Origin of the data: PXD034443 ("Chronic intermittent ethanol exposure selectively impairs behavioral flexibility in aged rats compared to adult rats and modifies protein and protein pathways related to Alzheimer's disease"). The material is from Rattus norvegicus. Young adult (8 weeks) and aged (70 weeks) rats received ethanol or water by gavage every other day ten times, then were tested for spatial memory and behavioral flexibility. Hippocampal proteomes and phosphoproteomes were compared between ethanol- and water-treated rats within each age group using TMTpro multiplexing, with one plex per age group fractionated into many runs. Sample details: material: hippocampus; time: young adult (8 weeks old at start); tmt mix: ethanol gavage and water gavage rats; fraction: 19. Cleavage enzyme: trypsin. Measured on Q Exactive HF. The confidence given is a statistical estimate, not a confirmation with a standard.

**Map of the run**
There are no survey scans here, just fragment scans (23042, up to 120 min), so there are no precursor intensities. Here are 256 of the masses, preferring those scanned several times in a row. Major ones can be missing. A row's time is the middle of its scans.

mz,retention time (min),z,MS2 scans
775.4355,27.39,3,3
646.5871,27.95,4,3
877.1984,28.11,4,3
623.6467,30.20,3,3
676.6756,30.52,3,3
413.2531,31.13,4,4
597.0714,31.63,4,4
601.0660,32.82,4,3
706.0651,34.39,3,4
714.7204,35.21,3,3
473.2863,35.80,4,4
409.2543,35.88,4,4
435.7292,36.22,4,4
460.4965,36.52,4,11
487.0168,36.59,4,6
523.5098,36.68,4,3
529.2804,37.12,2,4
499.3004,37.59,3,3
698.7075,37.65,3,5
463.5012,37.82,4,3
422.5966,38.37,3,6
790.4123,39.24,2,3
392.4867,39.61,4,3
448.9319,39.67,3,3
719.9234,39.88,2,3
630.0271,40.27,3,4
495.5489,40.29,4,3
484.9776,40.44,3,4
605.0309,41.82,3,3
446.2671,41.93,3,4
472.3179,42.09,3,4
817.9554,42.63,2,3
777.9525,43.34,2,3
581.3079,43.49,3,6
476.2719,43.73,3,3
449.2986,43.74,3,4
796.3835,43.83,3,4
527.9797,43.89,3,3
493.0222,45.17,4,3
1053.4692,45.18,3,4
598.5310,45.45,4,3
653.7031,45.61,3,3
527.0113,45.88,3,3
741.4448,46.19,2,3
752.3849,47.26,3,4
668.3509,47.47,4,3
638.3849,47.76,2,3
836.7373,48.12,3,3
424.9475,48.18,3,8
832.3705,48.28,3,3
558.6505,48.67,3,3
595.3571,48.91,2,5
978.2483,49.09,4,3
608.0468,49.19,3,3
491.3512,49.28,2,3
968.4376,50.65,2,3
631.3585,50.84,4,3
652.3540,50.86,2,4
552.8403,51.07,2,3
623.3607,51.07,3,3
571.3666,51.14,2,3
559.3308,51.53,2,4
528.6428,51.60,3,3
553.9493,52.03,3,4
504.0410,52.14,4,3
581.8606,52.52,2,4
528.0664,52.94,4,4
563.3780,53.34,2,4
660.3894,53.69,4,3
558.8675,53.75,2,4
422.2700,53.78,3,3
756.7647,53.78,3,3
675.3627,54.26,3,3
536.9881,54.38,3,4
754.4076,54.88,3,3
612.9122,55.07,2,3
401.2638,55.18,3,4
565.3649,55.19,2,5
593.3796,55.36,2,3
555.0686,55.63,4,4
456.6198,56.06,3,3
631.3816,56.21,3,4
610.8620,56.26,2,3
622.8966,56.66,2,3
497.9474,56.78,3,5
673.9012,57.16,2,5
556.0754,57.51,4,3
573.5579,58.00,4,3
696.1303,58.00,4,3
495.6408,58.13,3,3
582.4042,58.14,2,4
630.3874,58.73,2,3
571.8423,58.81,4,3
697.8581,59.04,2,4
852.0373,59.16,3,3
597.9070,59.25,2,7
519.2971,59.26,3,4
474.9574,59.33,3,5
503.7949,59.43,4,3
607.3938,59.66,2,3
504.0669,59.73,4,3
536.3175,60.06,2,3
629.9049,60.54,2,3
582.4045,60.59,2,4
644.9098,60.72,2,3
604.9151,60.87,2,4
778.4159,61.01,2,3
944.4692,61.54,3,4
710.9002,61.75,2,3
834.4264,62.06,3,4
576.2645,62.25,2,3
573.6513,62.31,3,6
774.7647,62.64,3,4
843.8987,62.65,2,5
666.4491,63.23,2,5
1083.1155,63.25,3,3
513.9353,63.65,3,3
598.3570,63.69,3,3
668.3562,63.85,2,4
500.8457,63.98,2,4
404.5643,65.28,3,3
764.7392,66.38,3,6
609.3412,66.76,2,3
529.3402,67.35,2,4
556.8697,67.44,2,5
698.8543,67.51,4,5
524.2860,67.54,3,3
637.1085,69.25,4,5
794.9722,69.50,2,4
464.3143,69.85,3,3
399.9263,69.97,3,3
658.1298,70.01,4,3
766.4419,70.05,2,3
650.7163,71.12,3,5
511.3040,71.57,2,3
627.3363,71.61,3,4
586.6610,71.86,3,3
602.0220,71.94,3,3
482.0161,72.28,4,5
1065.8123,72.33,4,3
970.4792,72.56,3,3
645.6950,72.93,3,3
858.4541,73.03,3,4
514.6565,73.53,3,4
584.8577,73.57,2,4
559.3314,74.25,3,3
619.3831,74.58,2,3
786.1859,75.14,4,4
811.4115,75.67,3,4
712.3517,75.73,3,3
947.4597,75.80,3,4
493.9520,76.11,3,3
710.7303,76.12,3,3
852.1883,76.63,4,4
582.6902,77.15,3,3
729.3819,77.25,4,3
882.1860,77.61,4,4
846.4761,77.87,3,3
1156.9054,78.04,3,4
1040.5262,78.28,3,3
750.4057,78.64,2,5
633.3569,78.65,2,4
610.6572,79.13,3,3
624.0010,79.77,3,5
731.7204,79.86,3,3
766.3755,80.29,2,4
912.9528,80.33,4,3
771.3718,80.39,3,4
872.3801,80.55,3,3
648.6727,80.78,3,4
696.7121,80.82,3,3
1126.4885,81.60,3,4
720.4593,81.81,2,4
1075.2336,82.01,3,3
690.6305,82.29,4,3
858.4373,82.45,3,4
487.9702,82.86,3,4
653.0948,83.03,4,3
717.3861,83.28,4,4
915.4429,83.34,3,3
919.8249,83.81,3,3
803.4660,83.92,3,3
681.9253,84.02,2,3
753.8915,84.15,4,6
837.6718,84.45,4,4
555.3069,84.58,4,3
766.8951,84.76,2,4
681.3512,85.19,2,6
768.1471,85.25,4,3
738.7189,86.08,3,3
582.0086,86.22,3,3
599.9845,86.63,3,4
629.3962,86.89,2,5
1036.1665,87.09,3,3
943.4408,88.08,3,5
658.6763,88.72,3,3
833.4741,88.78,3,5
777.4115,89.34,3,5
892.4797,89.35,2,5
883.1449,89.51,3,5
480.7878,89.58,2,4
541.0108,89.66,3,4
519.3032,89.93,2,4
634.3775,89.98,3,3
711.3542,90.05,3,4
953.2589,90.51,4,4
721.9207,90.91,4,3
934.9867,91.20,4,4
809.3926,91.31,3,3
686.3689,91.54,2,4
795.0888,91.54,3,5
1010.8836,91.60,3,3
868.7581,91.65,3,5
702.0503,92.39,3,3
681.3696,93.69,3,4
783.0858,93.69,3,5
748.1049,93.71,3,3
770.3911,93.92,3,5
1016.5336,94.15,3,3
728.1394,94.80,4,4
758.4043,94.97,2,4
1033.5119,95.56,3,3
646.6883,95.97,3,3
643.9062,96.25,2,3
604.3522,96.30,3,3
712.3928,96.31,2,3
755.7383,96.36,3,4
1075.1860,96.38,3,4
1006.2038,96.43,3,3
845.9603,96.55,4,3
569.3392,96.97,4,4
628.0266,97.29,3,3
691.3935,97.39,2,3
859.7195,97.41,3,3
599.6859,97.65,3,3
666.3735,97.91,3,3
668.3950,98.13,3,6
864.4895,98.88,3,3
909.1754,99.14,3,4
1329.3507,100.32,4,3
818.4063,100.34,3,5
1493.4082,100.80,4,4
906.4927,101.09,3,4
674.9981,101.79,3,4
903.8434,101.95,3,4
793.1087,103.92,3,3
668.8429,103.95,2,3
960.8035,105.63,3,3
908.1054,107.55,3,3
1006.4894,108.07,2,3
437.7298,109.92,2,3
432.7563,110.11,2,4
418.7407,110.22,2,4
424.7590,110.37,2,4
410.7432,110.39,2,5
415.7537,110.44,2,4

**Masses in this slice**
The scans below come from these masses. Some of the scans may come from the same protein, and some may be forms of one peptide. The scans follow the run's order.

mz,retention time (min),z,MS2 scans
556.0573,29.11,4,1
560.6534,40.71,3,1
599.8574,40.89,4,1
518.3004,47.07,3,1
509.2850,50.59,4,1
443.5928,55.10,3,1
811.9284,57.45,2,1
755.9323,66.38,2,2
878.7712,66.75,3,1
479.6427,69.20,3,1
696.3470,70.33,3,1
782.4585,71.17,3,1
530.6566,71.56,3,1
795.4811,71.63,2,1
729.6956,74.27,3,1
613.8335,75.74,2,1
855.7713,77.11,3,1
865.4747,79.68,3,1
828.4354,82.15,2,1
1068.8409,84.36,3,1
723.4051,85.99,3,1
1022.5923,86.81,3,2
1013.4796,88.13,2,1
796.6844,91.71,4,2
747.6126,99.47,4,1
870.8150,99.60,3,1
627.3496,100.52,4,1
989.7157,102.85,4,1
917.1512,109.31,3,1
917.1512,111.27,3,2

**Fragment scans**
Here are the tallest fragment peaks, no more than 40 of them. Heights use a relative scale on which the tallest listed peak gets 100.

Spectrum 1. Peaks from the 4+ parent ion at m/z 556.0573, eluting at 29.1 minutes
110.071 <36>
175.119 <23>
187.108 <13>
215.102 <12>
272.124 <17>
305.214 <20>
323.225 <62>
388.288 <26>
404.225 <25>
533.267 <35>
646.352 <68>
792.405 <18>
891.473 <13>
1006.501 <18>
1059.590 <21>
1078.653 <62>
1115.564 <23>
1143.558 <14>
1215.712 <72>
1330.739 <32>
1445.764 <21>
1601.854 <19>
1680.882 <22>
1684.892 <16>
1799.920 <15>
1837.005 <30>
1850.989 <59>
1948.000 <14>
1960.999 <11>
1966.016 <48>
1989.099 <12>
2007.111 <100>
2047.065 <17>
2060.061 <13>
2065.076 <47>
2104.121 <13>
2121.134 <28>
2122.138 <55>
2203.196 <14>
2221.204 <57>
Marked peaks: y(1) (175.119), y(3) (404.225), y(4) (533.267), y(5) (646.352), y(6) (1078.653), y(7) (1215.712), y(8) (1330.739), y(9) (1445.764), b(6) (891.473), b(7) (1006.501), b(8) (1143.558), y(12)-H2O (1684.892), y(13)-H2O (1799.920), a(8) (1115.564), p (2221.204), imm(H) (110.071), intact tag (305.214)
Interpretation: [TMTpro]-VDGLSDDHK[TMTpro]IETQR - 99%

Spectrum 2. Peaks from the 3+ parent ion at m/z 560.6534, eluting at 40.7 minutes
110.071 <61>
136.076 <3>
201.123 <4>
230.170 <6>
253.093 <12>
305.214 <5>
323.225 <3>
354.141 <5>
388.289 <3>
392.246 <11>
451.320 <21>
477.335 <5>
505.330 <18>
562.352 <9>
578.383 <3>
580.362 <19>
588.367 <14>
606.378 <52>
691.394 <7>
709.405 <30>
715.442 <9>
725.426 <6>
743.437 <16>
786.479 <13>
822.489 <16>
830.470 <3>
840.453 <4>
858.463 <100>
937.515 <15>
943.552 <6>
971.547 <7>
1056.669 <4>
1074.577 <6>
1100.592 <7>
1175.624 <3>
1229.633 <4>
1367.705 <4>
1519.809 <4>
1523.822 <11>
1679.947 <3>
Marked peaks: y(1) (451.320), y(2) (580.362), y(3) (709.405), y(4) (822.489), y(5) (937.515), y(6) (1074.577), y(7) (1175.624), b(1) (392.246), b(2) (505.330), b(3) (606.378), b(4) (743.437), b(5) (858.463), b(6) (971.547), b(7) (1100.592), b(8) (1229.633), y(2)-H2O (562.352), y(3)-H2O (691.394), b(3)-H2O (588.367), b(4)-H2O (725.426), b(5)-H2O (840.453), a(2) (477.335), a(3) (578.383), a(4) (715.442), a(5) (830.470), a(6) (943.552), p (1679.947), int. HD (253.093), int. THD (354.141), imm(H) (110.071), intact tag (305.214)
Interpretation: [TMTpro]-SITHDIEEK[TMTpro] - 99%

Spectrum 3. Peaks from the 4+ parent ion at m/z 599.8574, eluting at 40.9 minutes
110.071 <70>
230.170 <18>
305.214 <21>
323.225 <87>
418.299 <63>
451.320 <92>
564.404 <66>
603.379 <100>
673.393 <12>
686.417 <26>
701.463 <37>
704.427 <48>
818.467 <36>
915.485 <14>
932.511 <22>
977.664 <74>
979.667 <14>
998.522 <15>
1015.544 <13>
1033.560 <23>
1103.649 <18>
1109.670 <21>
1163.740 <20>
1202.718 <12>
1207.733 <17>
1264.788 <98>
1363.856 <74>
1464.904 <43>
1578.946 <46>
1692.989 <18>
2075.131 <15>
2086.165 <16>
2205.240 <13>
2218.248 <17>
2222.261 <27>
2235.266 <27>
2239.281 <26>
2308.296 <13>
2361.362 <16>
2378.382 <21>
Marked peaks: y(1) (451.320), y(2) (564.404), y(9) (1363.856), y(10) (1464.904), y(11) (1578.946), b(4) (818.467), b(5) (932.511), b(6) (1033.560), b(5)-NH3 (915.485), b(6)-H2O (1015.544), intact tag (305.214)
Interpretation: [TMTpro]-REVENTSMILELIIK[TMTpro] - 80%

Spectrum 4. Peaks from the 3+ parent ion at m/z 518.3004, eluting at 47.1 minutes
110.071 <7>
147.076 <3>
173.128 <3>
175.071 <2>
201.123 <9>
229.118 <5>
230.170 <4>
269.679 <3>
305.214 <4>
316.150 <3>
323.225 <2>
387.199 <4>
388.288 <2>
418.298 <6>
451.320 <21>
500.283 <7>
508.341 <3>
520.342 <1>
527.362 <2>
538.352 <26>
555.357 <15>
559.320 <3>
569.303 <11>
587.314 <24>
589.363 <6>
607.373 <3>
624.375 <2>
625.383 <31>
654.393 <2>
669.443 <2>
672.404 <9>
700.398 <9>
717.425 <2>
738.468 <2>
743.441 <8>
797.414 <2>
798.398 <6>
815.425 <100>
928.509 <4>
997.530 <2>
Marked peaks: y(1) (451.320), y(2) (538.352), y(2)^2 (269.679), y(3) (625.383), y(4) (738.468), b(3) (387.199), b(4) (500.283), b(5) (587.314), b(6) (700.398), b(7) (815.425), b(8) (928.509), y(2)-H2O (520.342), y(3)-H2O (607.373), b(5)-H2O (569.303), b(7)-H2O (797.414), b(7)-NH3 (798.398), b(9)-H2O (997.530), a(5) (559.320), a(6) (672.404), int. SS-CO (147.076), int. LS-CO (173.128), int. SS (175.071), int. LS (201.123), int. ID (229.118), int. SID (316.150), intact tag (305.214)
Interpretation: RTELSIDISSK[TMTpro] - 99%

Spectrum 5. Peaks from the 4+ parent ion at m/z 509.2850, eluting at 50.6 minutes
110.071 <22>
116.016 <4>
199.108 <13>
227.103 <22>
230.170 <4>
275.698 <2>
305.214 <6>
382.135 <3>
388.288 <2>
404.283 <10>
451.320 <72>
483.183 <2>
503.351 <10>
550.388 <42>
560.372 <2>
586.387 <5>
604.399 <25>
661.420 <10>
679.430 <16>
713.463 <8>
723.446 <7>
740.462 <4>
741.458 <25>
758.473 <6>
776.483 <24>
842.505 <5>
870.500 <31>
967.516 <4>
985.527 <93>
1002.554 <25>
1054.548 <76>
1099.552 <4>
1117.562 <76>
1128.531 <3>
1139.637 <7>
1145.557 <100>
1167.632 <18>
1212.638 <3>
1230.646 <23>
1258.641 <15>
Marked peaks: y(1) (451.320), y(2) (550.388), y(2)^2 (275.698), y(3) (679.430), y(4) (776.483), b(1) (404.283), b(2) (503.351), b(3) (604.399), b(4) (741.458), b(5) (870.500), b(6) (985.527), b(7) (1145.557), b(8) (1258.641), y(3)-H2O (661.420), y(4)-H2O (758.473), b(3)-H2O (586.387), b(4)-H2O (723.446), b(6)-H2O (967.516), a(4) (713.463), a(5) (842.505), a(7) (1117.562), a(8) (1230.646), int. PE-CO (199.108), int. PE (227.103), int. HED (382.135), int. THED (483.183), imm(H) (110.071), intact tag (305.214)
Interpretation: [TMTpro]-VVTHEDC[Carbamidomethyl]IPEVK[TMTpro] - 99%

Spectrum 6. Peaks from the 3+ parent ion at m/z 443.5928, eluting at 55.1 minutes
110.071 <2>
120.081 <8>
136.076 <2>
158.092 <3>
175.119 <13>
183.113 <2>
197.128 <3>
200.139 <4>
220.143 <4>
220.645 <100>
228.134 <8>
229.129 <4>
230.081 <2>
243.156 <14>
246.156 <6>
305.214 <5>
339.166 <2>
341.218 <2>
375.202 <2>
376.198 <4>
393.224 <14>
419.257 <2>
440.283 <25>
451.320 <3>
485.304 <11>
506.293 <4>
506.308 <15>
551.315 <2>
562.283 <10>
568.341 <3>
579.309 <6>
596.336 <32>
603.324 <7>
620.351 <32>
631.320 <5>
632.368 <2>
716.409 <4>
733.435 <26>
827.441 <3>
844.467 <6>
Marked peaks: y(1) (175.119), y(2) (246.156), y(3) (393.224), y(4) (506.308), y(5) (620.351), y(6) (733.435), b(2) (596.336), y(1)-NH3 (158.092), y(2)-NH3 (229.129), y(3)-NH3 (376.198), y(5)-NH3 (603.324), y(6)-NH3 (716.409), y(7)-NH3 (844.467), b(2)-NH3 (579.309), a(1) (440.283), a(2) (568.341), int. LN-CO (200.139), int. LN (228.134), int. LNL (341.218), int. NLF (375.202), imm(F) (120.081), imm(Y) (136.076), intact tag (305.214)
Interpretation: [TMTpro]-YQLNLFAR - 99%

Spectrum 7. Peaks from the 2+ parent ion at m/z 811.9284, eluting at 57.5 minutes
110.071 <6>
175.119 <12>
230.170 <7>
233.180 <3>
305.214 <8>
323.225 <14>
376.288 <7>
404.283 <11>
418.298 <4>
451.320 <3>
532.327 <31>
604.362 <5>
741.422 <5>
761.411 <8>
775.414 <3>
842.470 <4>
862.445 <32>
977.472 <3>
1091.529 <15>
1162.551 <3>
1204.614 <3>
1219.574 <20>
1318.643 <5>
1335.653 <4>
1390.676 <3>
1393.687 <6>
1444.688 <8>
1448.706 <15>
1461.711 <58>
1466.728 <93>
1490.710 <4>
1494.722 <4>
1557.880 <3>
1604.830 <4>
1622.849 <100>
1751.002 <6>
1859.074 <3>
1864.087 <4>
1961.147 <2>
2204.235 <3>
Marked peaks: y(1) (175.119), y(4) (532.327), y(7) (775.414), y(8) (862.445), y(9) (977.472), y(11) (1162.551), y(12) (1219.574), b(1) (404.283), b(5) (761.411), b(9) (1091.529), b(10) (1204.614), b(11) (1335.653), a(1) (376.288), p (1622.849), intact tag (305.214)
Interpretation: [TMTpro]-VGGQDSAGDLMIR - 99%

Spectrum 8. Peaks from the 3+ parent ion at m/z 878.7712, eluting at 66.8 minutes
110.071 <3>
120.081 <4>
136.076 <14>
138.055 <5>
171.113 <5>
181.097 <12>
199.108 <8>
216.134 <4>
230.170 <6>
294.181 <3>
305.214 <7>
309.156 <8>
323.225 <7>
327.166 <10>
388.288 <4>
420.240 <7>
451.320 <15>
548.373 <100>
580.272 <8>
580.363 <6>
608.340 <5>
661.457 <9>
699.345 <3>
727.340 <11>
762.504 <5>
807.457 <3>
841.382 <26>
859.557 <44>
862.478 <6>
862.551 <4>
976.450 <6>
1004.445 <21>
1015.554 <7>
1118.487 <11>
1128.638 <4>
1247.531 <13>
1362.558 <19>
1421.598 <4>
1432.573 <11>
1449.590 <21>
Marked peaks: y(1) (451.320), y(2) (548.373), y(3) (661.457), y(4) (762.504), y(5) (859.557), b(1) (420.240), b(2) (580.272), b(3) (727.340), b(4) (841.382), b(5) (1004.445), b(6) (1118.487), b(7) (1247.531), b(8) (1362.558), b(9) (1449.590), b(9)-NH3 (1432.573), a(3) (699.345), a(5) (976.450), a(9) (1421.598), int. PT-CO (171.113), int. PT-H2O (181.097), int. PT (199.108), int. PTQ-H2O (309.156), int. PTQ (327.166), imm(F) (120.081), imm(Y) (136.076), intact tag (305.214)
Interpretation: [TMTpro]-DC[Carbamidomethyl]FNYNEDSPTQPTLPK[TMTpro] - 99%

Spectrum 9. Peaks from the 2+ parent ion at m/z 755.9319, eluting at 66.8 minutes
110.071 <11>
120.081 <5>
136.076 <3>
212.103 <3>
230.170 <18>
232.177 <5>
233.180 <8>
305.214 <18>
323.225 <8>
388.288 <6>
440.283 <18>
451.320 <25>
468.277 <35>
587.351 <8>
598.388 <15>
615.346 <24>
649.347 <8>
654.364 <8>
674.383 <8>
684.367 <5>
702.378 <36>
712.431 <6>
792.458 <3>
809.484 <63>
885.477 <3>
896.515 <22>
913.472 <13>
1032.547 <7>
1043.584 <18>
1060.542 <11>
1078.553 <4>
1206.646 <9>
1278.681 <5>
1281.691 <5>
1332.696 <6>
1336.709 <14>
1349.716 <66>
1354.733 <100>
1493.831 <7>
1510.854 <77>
Marked peaks: y(1) (451.320), y(2) (598.388), y(3) (712.431), y(4) (809.484), y(5) (896.515), y(6) (1043.584), b(1) (468.277), b(2) (615.346), b(3) (702.378), b(5) (913.472), b(6) (1060.542), y(4)-NH3 (792.458), b(3)-H2O (684.367), a(1) (440.283), a(2) (587.351), a(3) (674.383), a(5) (885.477), a(6) (1032.547), p (1510.854), int. PN (212.103), imm(F) (120.081), imm(Y) (136.076), intact tag (305.214)
Interpretation: [TMTpro]-YFSPNFK[TMTpro] - 99%

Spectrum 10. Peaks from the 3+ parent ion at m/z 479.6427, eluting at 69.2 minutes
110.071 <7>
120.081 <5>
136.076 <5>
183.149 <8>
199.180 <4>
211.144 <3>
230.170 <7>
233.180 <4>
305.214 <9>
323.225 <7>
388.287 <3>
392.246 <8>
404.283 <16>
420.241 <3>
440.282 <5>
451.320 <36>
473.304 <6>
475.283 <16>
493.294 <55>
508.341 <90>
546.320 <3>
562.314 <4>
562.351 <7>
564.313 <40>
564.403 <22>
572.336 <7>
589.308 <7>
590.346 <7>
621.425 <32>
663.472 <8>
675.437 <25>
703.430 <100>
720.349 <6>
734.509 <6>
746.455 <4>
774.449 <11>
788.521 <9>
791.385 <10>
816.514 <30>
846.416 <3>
Marked peaks: y(1) (451.320), y(2) (564.403), y(3) (663.472), b(1) (404.283), b(2) (564.313), b(4) (774.449), a(4) (746.455), intact tag (305.214)
Interpretation: [TMTpro]-VC[Carbamidomethyl]PLVIK[TMTpro] - 98%

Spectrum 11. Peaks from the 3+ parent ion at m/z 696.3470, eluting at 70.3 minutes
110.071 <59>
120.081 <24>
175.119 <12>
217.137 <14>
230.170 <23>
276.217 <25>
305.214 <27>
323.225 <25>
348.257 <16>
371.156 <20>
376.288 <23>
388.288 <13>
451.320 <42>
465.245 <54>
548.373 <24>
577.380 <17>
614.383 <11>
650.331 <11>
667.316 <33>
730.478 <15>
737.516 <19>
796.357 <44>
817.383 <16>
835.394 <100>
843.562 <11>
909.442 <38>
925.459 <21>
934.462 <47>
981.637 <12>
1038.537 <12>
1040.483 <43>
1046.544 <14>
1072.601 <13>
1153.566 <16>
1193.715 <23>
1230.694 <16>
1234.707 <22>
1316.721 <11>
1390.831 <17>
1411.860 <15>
Marked peaks: y(1) (175.119), y(6) (667.316), y(7) (796.357), y(8) (909.442), y(9) (1040.483), y(10) (1153.566), b(1) (465.245), b(5) (835.394), b(6) (934.462), b(5)-H2O (817.383), int. PGTD (371.156), intact tag (305.214)
Interpretation: [TMTpro]-C[Carbamidomethyl]PGTDVIMIESANYGR - 99%

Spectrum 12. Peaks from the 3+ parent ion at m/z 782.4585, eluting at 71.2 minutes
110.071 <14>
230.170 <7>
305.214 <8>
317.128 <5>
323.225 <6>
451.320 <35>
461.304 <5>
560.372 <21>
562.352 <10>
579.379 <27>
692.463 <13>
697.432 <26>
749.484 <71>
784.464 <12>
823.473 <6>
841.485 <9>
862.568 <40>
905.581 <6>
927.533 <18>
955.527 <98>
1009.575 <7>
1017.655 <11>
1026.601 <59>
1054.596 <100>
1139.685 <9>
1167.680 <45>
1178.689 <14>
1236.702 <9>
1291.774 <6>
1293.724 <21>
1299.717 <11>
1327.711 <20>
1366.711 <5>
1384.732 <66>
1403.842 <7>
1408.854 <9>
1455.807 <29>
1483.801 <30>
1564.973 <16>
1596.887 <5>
Marked peaks: y(1) (451.320), y(2) (579.379), y(3) (692.463), y(4) (749.484), y(5) (862.568), y(8) (1178.689), y(9) (1291.774), b(2) (461.304), b(3) (560.372), b(4) (697.432), b(5) (784.464), b(6) (841.485), b(7) (955.527), b(8) (1054.596), b(9) (1167.680), b(10) (1327.711), b(11) (1384.732), b(12) (1483.801), b(13) (1596.887), y(2)-NH3 (562.352), b(6)-H2O (823.473), b(11)-H2O (1366.711), a(7) (927.533), a(8) (1026.601), a(9) (1139.685), a(10) (1299.717), a(12) (1455.807), int. C[Carbamidomethyl]GV (317.128), imm(H) (110.071), intact tag (305.214)
Interpretation: [TMTpro]-VGVHSGNVLC[Carbamidomethyl]GVIGLQK[TMTpro] - 99%

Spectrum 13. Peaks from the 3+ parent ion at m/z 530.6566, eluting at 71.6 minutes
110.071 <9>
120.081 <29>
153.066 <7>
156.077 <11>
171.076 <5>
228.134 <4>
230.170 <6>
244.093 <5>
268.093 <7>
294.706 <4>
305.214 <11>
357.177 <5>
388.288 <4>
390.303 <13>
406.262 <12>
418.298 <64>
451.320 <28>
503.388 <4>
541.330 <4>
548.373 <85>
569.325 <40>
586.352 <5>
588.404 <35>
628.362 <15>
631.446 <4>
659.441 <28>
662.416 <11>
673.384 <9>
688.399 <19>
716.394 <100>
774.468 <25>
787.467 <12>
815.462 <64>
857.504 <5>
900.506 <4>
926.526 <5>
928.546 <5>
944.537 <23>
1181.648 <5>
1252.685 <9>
Marked peaks: y(1) (451.320), y(2) (548.373), y(3) (662.416), b(1) (406.262), b(2) (569.325), b(3) (716.394), b(4) (815.462), b(5) (928.546), a(2) (541.330), a(3) (688.399), a(4) (787.467), int. IN (228.134), imm(F) (120.081), intact tag (305.214)
Interpretation: [TMTpro]-TYFVINPK[TMTpro] - 99%

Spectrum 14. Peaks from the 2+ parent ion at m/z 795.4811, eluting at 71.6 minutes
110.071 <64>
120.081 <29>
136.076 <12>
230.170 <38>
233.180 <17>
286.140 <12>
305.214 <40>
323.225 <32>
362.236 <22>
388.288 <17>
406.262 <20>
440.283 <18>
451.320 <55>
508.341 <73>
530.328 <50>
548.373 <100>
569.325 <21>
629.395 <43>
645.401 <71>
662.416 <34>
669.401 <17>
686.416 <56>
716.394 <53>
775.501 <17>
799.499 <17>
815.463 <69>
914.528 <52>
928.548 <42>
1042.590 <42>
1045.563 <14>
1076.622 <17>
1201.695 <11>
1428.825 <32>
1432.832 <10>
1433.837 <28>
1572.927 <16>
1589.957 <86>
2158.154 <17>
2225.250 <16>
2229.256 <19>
Same neutral mass as scan 13, in a different charge state and at about the same time. The peaks in common include scan 13's b(1), b(2), b(3), b(4), b(5), y(1), y(2) and y(3).
Marked peaks: y(1) (451.320), y(2) (548.373), y(3) (662.416), y(4) (775.501), b(1) (406.262), b(2) (569.325), b(3) (716.394), b(4) (815.463), b(5) (928.548), b(6) (1042.590), p (1589.957), imm(F) (120.081), imm(Y) (136.076), intact tag (305.214)
Interpretation: [TMTpro]-TYFVINPK[TMTpro] - 99%

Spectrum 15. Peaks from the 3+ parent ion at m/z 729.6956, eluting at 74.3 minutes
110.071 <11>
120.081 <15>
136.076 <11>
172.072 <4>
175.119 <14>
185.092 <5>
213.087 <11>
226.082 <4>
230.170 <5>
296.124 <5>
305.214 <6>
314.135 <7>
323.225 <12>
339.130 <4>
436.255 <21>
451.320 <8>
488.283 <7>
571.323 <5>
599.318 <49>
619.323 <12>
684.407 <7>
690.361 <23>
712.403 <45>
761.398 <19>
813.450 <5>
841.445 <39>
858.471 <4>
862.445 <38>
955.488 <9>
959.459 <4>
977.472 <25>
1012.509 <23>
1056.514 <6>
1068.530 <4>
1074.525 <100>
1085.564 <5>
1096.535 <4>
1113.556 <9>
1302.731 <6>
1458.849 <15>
Marked peaks: y(1) (175.119), y(4) (488.283), y(5) (619.323), y(6) (690.361), y(7) (761.398), y(8) (862.445), y(9) (977.472), y(10) (1074.525), b(1) (436.255), b(2) (599.318), b(3) (712.403), b(4) (841.445), b(5) (955.488), b(6) (1012.509), b(7) (1113.556), y(9)-H2O (959.459), y(10)-H2O (1056.514), b(7)-NH3 (1096.535), a(2) (571.323), a(3) (684.407), a(4) (813.450), a(7) (1085.564), int. NG (172.072), int. PD-CO (185.092), int. PD (213.087), int. TPD-H2O (296.124), int. TPD (314.135), imm(Y) (136.076), intact tag (305.214)
Interpretation: [TMTpro]-MYLENGTPDTAAMALER - 99%

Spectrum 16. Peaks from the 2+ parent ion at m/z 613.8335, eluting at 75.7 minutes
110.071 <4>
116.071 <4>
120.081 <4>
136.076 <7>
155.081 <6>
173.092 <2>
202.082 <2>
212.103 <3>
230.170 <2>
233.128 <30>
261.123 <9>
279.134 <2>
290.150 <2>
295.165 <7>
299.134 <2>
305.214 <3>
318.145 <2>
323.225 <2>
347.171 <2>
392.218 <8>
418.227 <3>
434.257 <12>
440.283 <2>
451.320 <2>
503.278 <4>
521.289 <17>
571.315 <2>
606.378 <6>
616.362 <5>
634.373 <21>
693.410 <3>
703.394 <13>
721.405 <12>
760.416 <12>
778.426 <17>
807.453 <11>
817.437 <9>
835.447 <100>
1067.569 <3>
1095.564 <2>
Marked peaks: y(2) (295.165), y(3) (392.218), b(1) (434.257), b(2) (521.289), b(3) (634.373), b(4) (721.405), b(5) (778.426), b(6) (835.447), b(8) (1095.564), b(2)-H2O (503.278), b(3)-H2O (616.362), b(4)-H2O (703.394), b(5)-H2O (760.416), b(6)-H2O (817.437), a(3) (606.378), a(4) (693.410), a(6) (807.453), a(8) (1067.569), int. GP (155.081), int. SGG (202.082), int. GGP (212.103), int. PY-CO (233.128), int. PY (261.123), int. SGGP (299.134), int. GPY (318.145), imm(Y) (136.076), intact tag (305.214)
Interpretation: [TMTpro]-ESLSGGPYL - 99%

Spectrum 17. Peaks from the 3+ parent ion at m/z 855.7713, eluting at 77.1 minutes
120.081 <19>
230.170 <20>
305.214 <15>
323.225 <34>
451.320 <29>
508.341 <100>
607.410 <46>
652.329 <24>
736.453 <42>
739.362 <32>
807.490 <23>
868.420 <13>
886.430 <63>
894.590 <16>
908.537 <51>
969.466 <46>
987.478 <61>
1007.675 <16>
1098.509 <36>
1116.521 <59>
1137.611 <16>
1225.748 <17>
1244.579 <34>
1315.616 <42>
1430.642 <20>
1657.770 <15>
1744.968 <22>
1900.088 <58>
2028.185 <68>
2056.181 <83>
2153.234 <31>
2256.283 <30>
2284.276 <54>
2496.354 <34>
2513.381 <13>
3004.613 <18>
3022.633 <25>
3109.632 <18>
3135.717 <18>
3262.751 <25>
Marked peaks: y(1) (451.320), y(2) (508.341), y(3) (607.410), y(4) (736.453), y(5) (807.490), y(6) (908.537), b(3) (652.329), b(4) (739.362), b(5) (886.430), b(6) (987.478), b(7) (1116.521), b(8) (1244.579), b(9) (1315.616), b(10) (1430.642), b(12) (1657.770), b(5)-H2O (868.420), b(6)-H2O (969.466), b(7)-H2O (1098.509), imm(F) (120.081), intact tag (305.214)
Interpretation: [TMTpro]-MTDSFTEQADQVTAEVGK[TMTpro] - 99%

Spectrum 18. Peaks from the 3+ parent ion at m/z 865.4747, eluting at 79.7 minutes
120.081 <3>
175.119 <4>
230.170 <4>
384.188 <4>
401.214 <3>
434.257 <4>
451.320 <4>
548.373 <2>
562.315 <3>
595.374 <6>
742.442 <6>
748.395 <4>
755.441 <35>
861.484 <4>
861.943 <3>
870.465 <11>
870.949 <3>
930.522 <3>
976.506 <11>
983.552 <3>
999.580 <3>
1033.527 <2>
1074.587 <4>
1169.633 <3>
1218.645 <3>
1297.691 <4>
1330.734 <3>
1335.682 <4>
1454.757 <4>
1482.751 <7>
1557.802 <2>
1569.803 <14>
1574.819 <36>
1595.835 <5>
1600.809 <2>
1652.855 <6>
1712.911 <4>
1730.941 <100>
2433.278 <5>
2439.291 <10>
Marked peaks: y(1) (451.320), y(3) (595.374), y(4) (742.442), y(7) (999.580), y(14)^2 (861.943), b(7) (1074.587), b(10) (1335.682), b(11) (1482.751), b(12) (1595.835), b(13) (1652.855), b(4)-H2O (755.441), a(11) (1454.757), imm(F) (120.081)
Interpretation: [TMTpro]-SQRPVSN[Deamidated]SSSFLGSLFGSK[TMTpro] - 90% or [TMTpro]-SQ[Deamidated]RPVSNSSSFLGSLFGSK[TMTpro] - 5%

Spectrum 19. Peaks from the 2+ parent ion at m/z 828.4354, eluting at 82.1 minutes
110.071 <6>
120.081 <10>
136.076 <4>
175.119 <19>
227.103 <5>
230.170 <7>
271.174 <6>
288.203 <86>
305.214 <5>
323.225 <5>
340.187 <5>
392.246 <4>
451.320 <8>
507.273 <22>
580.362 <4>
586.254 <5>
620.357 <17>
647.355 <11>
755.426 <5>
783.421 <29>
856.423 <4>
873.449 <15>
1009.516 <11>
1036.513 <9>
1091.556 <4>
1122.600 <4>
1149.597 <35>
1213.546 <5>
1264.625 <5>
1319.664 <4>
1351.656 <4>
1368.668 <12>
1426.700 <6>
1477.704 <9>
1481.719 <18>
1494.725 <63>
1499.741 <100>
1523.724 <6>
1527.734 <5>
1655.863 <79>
Marked peaks: y(1) (175.119), y(2) (288.203), y(5) (647.355), y(7) (873.449), y(8) (1036.513), y(9) (1149.597), y(10) (1264.625), b(1) (392.246), b(2) (507.273), b(3) (620.357), b(4) (783.421), b(6) (1009.516), b(7) (1122.600), b(9) (1368.668), y(2)-NH3 (271.174), y(7)-NH3 (856.423), a(4) (755.426), p (1655.863), int. PE (227.103), int. PEL (340.187), int. PELMD (586.254), imm(Y) (136.076), intact tag (305.214)
Interpretation: [TMTpro]-SDIYPELMDLR - 99%

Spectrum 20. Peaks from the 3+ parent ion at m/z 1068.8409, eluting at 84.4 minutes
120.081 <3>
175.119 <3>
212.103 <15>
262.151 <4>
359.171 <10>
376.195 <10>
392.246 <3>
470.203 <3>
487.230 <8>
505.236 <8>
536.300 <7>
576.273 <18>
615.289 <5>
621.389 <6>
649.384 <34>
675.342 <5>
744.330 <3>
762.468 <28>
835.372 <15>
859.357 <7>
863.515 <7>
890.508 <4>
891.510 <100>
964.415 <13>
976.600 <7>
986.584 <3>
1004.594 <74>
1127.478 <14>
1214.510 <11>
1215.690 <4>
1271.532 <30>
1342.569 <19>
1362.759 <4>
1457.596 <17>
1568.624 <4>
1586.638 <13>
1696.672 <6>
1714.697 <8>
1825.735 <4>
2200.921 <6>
Marked peaks: y(1) (175.119), y(2) (262.151), y(3) (376.195), y(4) (505.236), y(5) (576.273), y(6) (675.342), y(7) (835.372), y(8) (964.415), y(9) (1127.478), y(10) (1214.510), y(11) (1271.532), y(12) (1342.569), y(13) (1457.596), y(14) (1586.638), y(15) (1714.697), y(19) (2200.921), b(1) (392.246), b(3) (536.300), b(4) (649.384), b(5) (762.468), b(6) (891.510), b(7) (1004.594), b(9) (1215.690), b(10) (1362.759), y(3)-NH3 (359.171), y(4)-H2O (487.230), y(14)-H2O (1568.624), y(15)-H2O (1696.672), y(16)-NH3 (1825.735), b(7)-H2O (986.584), a(4) (621.389), a(6) (863.515), a(7) (976.600), int. PN (212.103), int. PNFQQ (615.289), int. PNFQQE (744.330), imm(F) (120.081)
Interpretation: [TMTpro]-SSGILEIPNFQQEDAGSYEC[Carbamidomethyl]VAENSR - 99%

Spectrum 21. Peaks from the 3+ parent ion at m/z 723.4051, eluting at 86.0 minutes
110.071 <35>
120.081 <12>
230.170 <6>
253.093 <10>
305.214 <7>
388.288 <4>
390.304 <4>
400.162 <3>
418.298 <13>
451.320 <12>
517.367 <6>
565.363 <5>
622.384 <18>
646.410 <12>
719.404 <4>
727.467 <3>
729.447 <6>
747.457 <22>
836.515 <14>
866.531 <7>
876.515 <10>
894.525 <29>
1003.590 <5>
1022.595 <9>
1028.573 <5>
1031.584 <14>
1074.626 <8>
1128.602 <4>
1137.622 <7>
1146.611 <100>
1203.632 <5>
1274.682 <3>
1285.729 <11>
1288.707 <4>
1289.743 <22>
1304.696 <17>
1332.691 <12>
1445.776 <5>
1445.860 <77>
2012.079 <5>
Marked peaks: y(1) (451.320), y(2) (565.363), y(3) (622.384), y(5) (836.515), y(6) (1022.595), y(7) (1137.622), y(8) (1274.682), b(1) (418.298), b(2) (517.367), b(3) (646.410), b(4) (747.457), b(5) (894.525), b(6) (1031.584), b(7) (1146.611), b(8) (1332.691), b(9) (1445.776), b(4)-H2O (729.447), b(5)-H2O (876.515), b(7)-H2O (1128.602), a(1) (390.304), a(5) (866.531), a(6) (1003.590), a(8) (1304.696), int. HD (253.093), int. FHD (400.162), imm(H) (110.071), imm(F) (120.081), intact tag (305.214)
Interpretation: [TMTpro]-LVETFHDWITGNK[TMTpro] - 99%

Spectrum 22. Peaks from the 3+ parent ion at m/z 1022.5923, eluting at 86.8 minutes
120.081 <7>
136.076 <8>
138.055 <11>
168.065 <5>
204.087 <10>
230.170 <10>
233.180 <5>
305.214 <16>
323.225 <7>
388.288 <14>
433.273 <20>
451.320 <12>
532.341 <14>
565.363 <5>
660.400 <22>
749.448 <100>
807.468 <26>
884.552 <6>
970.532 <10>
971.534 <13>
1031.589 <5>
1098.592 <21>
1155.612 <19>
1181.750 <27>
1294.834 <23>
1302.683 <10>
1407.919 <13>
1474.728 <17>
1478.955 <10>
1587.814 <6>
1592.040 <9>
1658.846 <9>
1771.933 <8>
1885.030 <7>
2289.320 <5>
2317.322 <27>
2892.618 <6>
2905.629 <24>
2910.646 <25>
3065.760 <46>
Marked peaks: y(1) (451.320), y(2) (565.363), y(4) (749.448), y(5) (1181.750), y(6) (1294.834), y(7) (1407.919), y(8) (1478.955), y(9) (1592.040), b(1) (433.273), b(2) (532.341), b(3) (660.400), b(4) (807.468), b(5) (970.532), b(6) (1098.592), b(7) (1155.612), b(8) (1302.683), b(10) (1474.728), b(11) (1587.814), b(12) (1658.846), b(13) (1771.933), b(14) (1885.030), b(15) (2317.322), a(15) (2289.320), p (3065.760), imm(F) (120.081), imm(Y) (136.076), intact tag (305.214)
Interpretation: [TMTpro]-QVQFYQGFGDLAILK[TMTpro]PSNK[TMTpro] - 99%

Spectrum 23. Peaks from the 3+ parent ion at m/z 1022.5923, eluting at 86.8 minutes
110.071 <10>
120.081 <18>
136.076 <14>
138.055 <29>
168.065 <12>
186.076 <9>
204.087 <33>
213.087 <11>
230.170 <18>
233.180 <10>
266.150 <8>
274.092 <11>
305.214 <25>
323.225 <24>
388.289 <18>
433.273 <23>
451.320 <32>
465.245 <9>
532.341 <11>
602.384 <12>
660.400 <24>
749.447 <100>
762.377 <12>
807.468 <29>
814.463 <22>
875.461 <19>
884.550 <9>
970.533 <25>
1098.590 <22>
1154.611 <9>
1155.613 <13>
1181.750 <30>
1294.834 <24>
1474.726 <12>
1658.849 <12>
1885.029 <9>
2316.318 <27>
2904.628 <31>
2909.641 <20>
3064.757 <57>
The same precursor as scan 22 and at about the same time. Shared peaks include that scan's b(7), b(10), b(12), b(14), y(1), y(4), y(5) and y(6).
Marked peaks: y(1) (451.320), y(4) (749.447), y(5) (1181.750), y(6) (1294.834), b(1) (433.273), b(2) (532.341), b(3) (660.400), b(4) (807.468), b(5) (970.533), b(6) (1098.590), b(7) (1155.613), b(10) (1474.726), b(12) (1658.849), b(14) (1885.029), imm(F) (120.081), imm(Y) (136.076), intact tag (305.214)
Interpretation: [TMTpro]-QVQFYQGFGDLAILK[TMTpro]PSNK[TMTpro] - 99%

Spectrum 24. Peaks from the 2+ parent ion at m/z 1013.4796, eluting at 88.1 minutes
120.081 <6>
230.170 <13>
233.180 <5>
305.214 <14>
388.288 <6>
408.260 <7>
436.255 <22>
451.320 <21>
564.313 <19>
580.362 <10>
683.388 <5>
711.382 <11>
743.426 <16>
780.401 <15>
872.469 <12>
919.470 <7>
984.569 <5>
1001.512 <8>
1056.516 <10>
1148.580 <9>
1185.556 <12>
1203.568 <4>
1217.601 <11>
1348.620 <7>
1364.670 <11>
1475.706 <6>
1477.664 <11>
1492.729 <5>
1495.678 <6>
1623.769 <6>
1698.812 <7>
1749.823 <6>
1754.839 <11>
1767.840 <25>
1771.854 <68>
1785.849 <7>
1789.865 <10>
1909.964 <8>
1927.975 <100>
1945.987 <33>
Marked peaks: y(1) (451.320), y(2) (580.362), y(3) (743.426), y(4) (872.469), y(5) (1001.512), y(6) (1148.580), b(1) (436.255), b(2) (564.313), b(3) (711.382), y(7)-H3PO4 (1217.601), y(8)-H3PO4 (1364.670), y(9)-H3PO4 (1492.729), b(4)-H3PO4 (780.401), b(6)-H3PO4 (1056.516), b(7)-H3PO4 (1185.556), b(8)-H3PO4 (1348.620), b(9)-H3PO4 (1477.664), a(1) (408.260), a(3) (683.388), imm(F) (120.081), intact tag (305.214)
Interpretation: [TMTpro]-MQFS[Phospho]FEEYEK[TMTpro] - 99%

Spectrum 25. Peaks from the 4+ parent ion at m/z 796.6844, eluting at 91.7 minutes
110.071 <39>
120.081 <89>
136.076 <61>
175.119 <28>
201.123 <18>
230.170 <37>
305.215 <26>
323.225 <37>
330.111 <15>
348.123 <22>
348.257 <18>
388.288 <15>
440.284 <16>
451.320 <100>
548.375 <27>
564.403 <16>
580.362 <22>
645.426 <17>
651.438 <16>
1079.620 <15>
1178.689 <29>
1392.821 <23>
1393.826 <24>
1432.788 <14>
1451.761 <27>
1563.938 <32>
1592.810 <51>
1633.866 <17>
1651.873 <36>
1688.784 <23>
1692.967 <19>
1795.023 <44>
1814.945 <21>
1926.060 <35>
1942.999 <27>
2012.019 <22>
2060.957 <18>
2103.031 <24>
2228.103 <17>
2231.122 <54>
Marked peaks: y(1) (451.320), y(2) (564.403), y(3) (651.438), b(10) (1451.761), b(12) (1651.873), b(13) (1814.945), b(14) (1942.999), b(15) (2103.031), b(12)-H2O (1633.866), imm(F) (120.081), imm(Y) (136.076), intact tag (305.215)
Interpretation: [TMTpro]-GFYNRPLSPDLSYQC[Carbamidomethyl]FVLASLK[TMTpro] - 90%

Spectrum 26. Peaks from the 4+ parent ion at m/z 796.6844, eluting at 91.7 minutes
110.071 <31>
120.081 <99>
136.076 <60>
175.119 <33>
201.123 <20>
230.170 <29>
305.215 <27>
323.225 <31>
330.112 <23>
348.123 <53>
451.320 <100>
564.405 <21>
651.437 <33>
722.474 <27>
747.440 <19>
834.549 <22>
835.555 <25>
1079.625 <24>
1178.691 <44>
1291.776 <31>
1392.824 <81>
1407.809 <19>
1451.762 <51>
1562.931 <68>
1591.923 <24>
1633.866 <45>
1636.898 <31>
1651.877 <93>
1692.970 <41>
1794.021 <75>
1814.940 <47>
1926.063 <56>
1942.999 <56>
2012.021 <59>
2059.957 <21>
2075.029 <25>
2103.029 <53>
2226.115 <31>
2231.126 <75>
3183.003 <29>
Same precursor as scan 25 and at about the same time. Shared peaks include that scan's b(10), b(12), b(13), b(14), b(15), y(1), y(2) and y(3).
Marked peaks: y(1) (451.320), y(2) (564.405), y(3) (651.437), y(4) (722.474), y(5) (835.555), b(10) (1451.762), b(12) (1651.877), b(13) (1814.940), b(14) (1942.999), b(15) (2103.029), b(12)-H2O (1633.866), a(15) (2075.029), int. LS (201.123), imm(F) (120.081), imm(Y) (136.076), intact tag (305.215)
Interpretation: [TMTpro]-GFYNRPLSPDLSYQC[Carbamidomethyl]FVLASLK[TMTpro] - 90%

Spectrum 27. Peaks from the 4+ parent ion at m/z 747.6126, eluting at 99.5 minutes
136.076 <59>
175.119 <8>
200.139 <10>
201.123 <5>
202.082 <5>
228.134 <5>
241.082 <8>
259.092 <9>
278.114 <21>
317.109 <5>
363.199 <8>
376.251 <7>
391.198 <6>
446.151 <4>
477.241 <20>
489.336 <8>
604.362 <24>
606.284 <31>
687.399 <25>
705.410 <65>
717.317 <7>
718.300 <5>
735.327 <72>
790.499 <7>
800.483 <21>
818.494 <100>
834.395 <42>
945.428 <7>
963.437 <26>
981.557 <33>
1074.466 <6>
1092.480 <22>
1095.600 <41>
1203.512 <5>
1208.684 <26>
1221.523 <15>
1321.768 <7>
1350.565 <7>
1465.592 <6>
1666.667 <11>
Marked peaks: y(1) (175.119), y(3) (363.199), y(4) (477.241), y(5) (606.284), y(6) (735.327), y(7) (834.395), y(8) (963.437), y(9) (1092.480), y(10) (1221.523), y(11) (1350.565), y(12) (1465.592), y(14) (1666.667), b(1) (376.251), b(2) (489.336), b(3) (604.362), b(4) (705.410), b(5) (818.494), b(6) (981.557), b(7) (1095.600), b(8) (1208.684), b(9) (1321.768), y(6)-H2O (717.317), y(6)-NH3 (718.300), y(8)-H2O (945.428), y(9)-H2O (1074.466), y(10)-H2O (1203.512), b(4)-H2O (687.399), b(5)-H2O (800.483), a(5) (790.499), int. NI-CO (200.139), int. IS (201.123), int. SN (202.082), int. NI (228.134), int. EE-H2O (241.082), int. EE (259.092), int. YN (278.114), int. SND (317.109), int. LYN (391.198), int. SNDE (446.151), imm(Y) (136.076)
Interpretation: [TMTpro]-ALDTLYNIISNDEEEEVEENSTR - 99%

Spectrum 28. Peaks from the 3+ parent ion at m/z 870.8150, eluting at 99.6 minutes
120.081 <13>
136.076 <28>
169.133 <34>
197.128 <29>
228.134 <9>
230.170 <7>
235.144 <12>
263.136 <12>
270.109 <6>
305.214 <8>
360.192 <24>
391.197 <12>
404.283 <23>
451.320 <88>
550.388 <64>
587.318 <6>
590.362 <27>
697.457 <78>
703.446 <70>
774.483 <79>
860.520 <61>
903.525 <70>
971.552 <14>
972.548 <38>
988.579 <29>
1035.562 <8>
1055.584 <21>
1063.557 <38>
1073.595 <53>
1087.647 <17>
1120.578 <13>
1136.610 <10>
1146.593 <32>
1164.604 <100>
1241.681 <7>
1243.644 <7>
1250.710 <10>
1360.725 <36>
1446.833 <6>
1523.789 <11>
Marked peaks: y(1) (451.320), y(2) (550.388), y(3) (697.457), y(4) (860.520), y(5) (988.579), y(6) (1087.647), y(7) (1250.710), y(9) (1446.833), b(1) (404.283), b(2) (590.362), b(3) (703.446), b(4) (774.483), b(5) (903.525), b(6) (1063.557), b(7) (1164.604), b(9) (1360.725), b(10) (1523.789), y(5)-NH3 (971.552), b(7)-H2O (1146.593), b(8)-H2O (1243.644), a(6) (1035.562), a(7) (1136.610), int. PV-CO (169.133), int. PV (197.128), int. VQ (228.134), int. PVY (360.192), int. YVQ (391.197), int. PVYVQ (587.318), imm(F) (120.081), imm(Y) (136.076), intact tag (305.214)
Interpretation: [TMTpro]-VWLAEC[Carbamidomethyl]TPVYVQYFVK[TMTpro] - 99%

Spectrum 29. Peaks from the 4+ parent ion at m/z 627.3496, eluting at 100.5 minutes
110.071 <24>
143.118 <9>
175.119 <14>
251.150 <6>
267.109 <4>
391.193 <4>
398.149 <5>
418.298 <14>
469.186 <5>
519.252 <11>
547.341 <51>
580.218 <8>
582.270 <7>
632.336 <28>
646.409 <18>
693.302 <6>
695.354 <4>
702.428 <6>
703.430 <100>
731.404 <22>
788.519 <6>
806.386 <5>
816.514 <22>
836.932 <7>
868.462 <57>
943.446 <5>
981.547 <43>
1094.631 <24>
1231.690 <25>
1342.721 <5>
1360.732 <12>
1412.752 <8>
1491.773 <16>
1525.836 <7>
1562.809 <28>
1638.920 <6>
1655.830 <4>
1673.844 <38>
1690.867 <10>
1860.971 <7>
Marked peaks: y(1) (175.119), y(3) (391.193), y(4) (519.252), y(5) (632.336), y(6) (731.404), y(7) (868.462), y(8) (981.547), y(9) (1094.631), y(10) (1231.690), y(11) (1360.732), y(12) (1491.773), y(13) (1562.809), y(14) (1690.867), y(16) (1860.971), b(1) (418.298), b(2) (547.341), b(3) (646.409), b(4) (703.430), b(5) (816.514), b(10) (1412.752), b(11) (1525.836), b(12) (1638.920), y(11)-H2O (1342.721), y(14)-NH3 (1673.844), y(14)-H2O^2 (836.932), a(5) (788.519), int. HL (251.150), int. EH (267.109), int. MEH (398.149), int. AMEH (469.186), imm(H) (110.071)
Interpretation: [TMTpro]-LEVGIQAMEHLIHVLQTDR - 99%

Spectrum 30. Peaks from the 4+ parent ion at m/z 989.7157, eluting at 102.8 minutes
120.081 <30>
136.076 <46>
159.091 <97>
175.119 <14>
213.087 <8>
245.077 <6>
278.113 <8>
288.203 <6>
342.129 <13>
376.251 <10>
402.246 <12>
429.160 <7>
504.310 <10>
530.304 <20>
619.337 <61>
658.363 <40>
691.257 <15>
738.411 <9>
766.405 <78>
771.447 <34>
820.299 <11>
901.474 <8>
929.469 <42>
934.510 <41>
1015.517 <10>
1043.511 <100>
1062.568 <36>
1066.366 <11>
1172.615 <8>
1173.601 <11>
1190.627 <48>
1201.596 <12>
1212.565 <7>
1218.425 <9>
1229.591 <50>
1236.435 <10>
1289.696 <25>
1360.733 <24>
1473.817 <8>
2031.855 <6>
Marked peaks: y(1) (175.119), y(2) (288.203), y(3) (402.246), y(4) (530.304), y(5) (658.363), y(6) (771.447), y(7) (934.510), y(8) (1062.568), y(9) (1190.627), y(10) (1289.696), y(11) (1360.733), y(12) (1473.817), b(1) (376.251), b(2) (504.310), b(3) (619.337), b(4) (766.405), b(5) (929.469), b(6) (1043.511), b(7) (1229.591), y(9)-NH3 (1173.601), b(7)-NH3 (1212.565), b(14)-NH3 (2031.855), a(4) (738.411), a(5) (901.474), a(6) (1015.517), a(7) (1201.596), int. PD (213.087), int. DE (245.077), int. YN (278.113), int. PDE (342.129), int. PDES (429.160), int. PDESFD (691.257), imm(F) (120.081), imm(Y) (136.076), imm(W) (159.091)
Interpretation: [TMTpro]-AQDFYNWPDESFDEMDSTLAVQQYIQQNIR - 99%

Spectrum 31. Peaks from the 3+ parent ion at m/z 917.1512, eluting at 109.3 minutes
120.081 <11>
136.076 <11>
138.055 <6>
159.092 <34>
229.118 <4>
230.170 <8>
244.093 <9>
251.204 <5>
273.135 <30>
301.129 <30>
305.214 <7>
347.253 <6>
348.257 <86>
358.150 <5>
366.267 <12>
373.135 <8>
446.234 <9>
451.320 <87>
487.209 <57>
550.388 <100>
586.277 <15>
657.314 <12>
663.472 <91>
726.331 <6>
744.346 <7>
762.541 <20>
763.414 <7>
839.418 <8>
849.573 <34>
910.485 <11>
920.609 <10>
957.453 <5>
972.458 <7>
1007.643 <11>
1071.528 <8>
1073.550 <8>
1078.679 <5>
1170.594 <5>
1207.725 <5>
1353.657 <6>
Marked peaks: y(1) (451.320), y(2) (550.388), y(3) (663.472), y(4) (762.541), y(5) (849.573), y(6) (920.609), y(7) (1007.643), y(8) (1078.679), y(9) (1207.725), b(2) (301.129), b(3) (487.209), b(4) (586.277), b(5) (657.314), b(6) (744.346), b(8) (972.458), b(9) (1071.528), b(10) (1170.594), b(6)-H2O (726.331), b(7)-H2O (839.418), a(2) (273.135), int. ID (229.118), int. EN (244.093), int. ENE (373.135), imm(W) (159.092), intact tag (305.214)
Interpretation: NWWVASIDVVENEEASASVIVK[TMTpro] - 99%

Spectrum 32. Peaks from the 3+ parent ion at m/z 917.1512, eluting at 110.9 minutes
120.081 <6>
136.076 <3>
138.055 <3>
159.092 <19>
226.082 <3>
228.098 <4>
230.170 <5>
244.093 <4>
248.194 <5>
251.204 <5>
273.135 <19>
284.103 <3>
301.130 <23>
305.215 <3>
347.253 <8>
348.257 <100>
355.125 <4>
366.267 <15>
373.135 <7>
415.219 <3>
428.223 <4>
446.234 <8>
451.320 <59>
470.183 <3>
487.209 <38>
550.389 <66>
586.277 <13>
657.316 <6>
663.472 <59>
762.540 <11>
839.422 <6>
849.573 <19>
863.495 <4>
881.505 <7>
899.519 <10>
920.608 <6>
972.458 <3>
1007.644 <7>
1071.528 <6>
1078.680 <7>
The same precursor as scan 31, but 2 min later. Shared peaks include scan 31's y(1), y(2), y(3), y(4), y(5), y(6), y(7) and y(8).
Marked peaks: y(1) (451.320), y(2) (550.389), y(3) (663.472), y(4) (762.540), y(5) (849.573), y(6) (920.608), y(7) (1007.644), y(8) (1078.680), b(2) (301.130), b(3) (487.209), b(4) (586.277), b(5) (657.316), b(8) (972.458), b(9) (1071.528), b(2)-NH3 (284.103), b(3)-NH3 (470.183), b(7)-H2O (839.422), a(2) (273.135), int. EN-H2O (226.082), int. EN (244.093), int. ENE-H2O (355.125), int. ENE (373.135), int. SIDV (415.219), imm(W) (159.092), intact tag (305.215)
Interpretation: NWWVASIDVVENEEASASVIVK[TMTpro] - 99%

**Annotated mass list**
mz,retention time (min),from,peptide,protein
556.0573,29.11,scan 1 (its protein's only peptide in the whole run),[TMTpro]-VDGLSDDHK[TMTpro]IETQR,Rragc (rests on one peptide)
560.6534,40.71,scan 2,[TMTpro]-SITHDIEEK[TMTpro],Septin9
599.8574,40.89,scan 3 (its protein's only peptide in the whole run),[TMTpro]-REVENTSMILELIIK[TMTpro] (uncertain),"Gimap4, if the peptide is right (rests on one peptide)"
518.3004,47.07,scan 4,RTELSIDISSK[TMTpro],Septin9
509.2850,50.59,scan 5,[TMTpro]-VVTHEDC[Carbamidomethyl]IPEVK[TMTpro],Itpr1
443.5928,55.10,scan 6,[TMTpro]-YQLNLFAR,Itpr1 (or a close relative)
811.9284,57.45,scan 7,[TMTpro]-VGGQDSAGDLMIR,Cntn4
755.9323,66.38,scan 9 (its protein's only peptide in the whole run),[TMTpro]-YFSPNFK[TMTpro],Pten (rests on one peptide)
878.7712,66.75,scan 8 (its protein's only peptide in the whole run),[TMTpro]-DC[Carbamidomethyl]FNYNEDSPTQPTLPK[TMTpro],Akap6 (rests on one peptide)
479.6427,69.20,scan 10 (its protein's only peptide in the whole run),[TMTpro]-VC[Carbamidomethyl]PLVIK[TMTpro],Mon2 (rests on one peptide)
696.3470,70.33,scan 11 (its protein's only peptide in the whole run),[TMTpro]-C[Carbamidomethyl]PGTDVIMIESANYGR,Adgrl3 (rests on one peptide)
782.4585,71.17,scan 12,[TMTpro]-VGVHSGNVLC[Carbamidomethyl]GVIGLQK[TMTpro],Adcy2
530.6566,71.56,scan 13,[TMTpro]-TYFVINPK[TMTpro],Adcy2
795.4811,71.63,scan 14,[TMTpro]-TYFVINPK[TMTpro],Adcy2
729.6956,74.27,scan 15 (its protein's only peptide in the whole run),[TMTpro]-MYLENGTPDTAAMALER,Napg (rests on one peptide)
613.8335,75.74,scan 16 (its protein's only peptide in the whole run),[TMTpro]-ESLSGGPYL,Naa38 (rests on one peptide)
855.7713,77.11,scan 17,[TMTpro]-MTDSFTEQADQVTAEVGK[TMTpro],Qdpr
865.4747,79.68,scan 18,[TMTpro]-SQRPVSN[Deamidated]SSSFLGSLFGSK[TMTpro] (site uncertain),Iqsec2
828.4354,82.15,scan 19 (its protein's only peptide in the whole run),[TMTpro]-SDIYPELMDLR,Gpcpd1 (rests on one peptide)
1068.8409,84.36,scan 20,[TMTpro]-SSGILEIPNFQQEDAGSYEC[Carbamidomethyl]VAENSR,Cntn4
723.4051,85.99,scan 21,[TMTpro]-LVETFHDWITGNK[TMTpro],Qdpr
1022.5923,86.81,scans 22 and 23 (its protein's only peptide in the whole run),[TMTpro]-QVQFYQGFGDLAILK[TMTpro]PSNK[TMTpro],Myo1e (rests on one peptide)
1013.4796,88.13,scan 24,[TMTpro]-MQFS[Phospho]FEEYEK[TMTpro],Iqsec2
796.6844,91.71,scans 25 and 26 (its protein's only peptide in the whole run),[TMTpro]-GFYNRPLSPDLSYQC[Carbamidomethyl]FVLASLK[TMTpro],Ptprf (rests on one peptide)
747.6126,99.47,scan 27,[TMTpro]-ALDTLYNIISNDEEEEVEENSTR,Uso1
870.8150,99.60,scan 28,[TMTpro]-VWLAEC[Carbamidomethyl]TPVYVQYFVK[TMTpro],Atp2b3
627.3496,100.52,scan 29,[TMTpro]-LEVGIQAMEHLIHVLQTDR,Uso1
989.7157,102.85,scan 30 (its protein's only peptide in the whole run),[TMTpro]-AQDFYNWPDESFDEMDSTLAVQQYIQQNIR,Mob4 (rests on one peptide)
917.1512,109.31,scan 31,NWWVASIDVVENEEASASVIVK[TMTpro],Qdpr
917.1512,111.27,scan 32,NWWVASIDVVENEEASASVIVK[TMTpro],Qdpr

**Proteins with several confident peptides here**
- Scans 2 and 4: 2 peptides of Septin-9 (Septin9, Q9QZR6). These scans cover residues 89-99 and 324-332 of its 564 residues.
- Scans 5 and 6: 2 peptides of Inositol 1,4,5-trisphosphate-gated calcium channel ITPR1 (Itpr1, P29994). These scans cover residues 735-742 and 1409-1420 of its 2750 residues. 1 of the peptides could also come from a close relative.
- Scans 7 and 20: 2 peptides of Contactin-4 (Cntn4, Q62845). These scans cover residues 276-301 and 552-564 of its 1026 residues.
- Scans 12, 13 and 14: 2 peptides of Adenylate cyclase type 2 (Adcy2, P26769). These scans cover residues 383-399 and 459-466 of its 1090 residues.
- Scans 17, 21, 31 and 32: 3 peptides of Dihydropteridine reductase (Qdpr, P11348). These scans cover residues 31-70 and 205-217 of its 241 residues.
- Scans 18 and 24: 2 peptides of IQ motif and Sec7 domain ArfGEF 2 (Iqsec2, A0A8I6GKX8). These scans cover residues 390-399 and 1194-1212 of its 1488 residues.
- Scans 27 and 29: 2 peptides of General vesicular transport factor p115 (Uso1, P41542). These scans cover residues 55-73 and 82-104 of its 959 residues.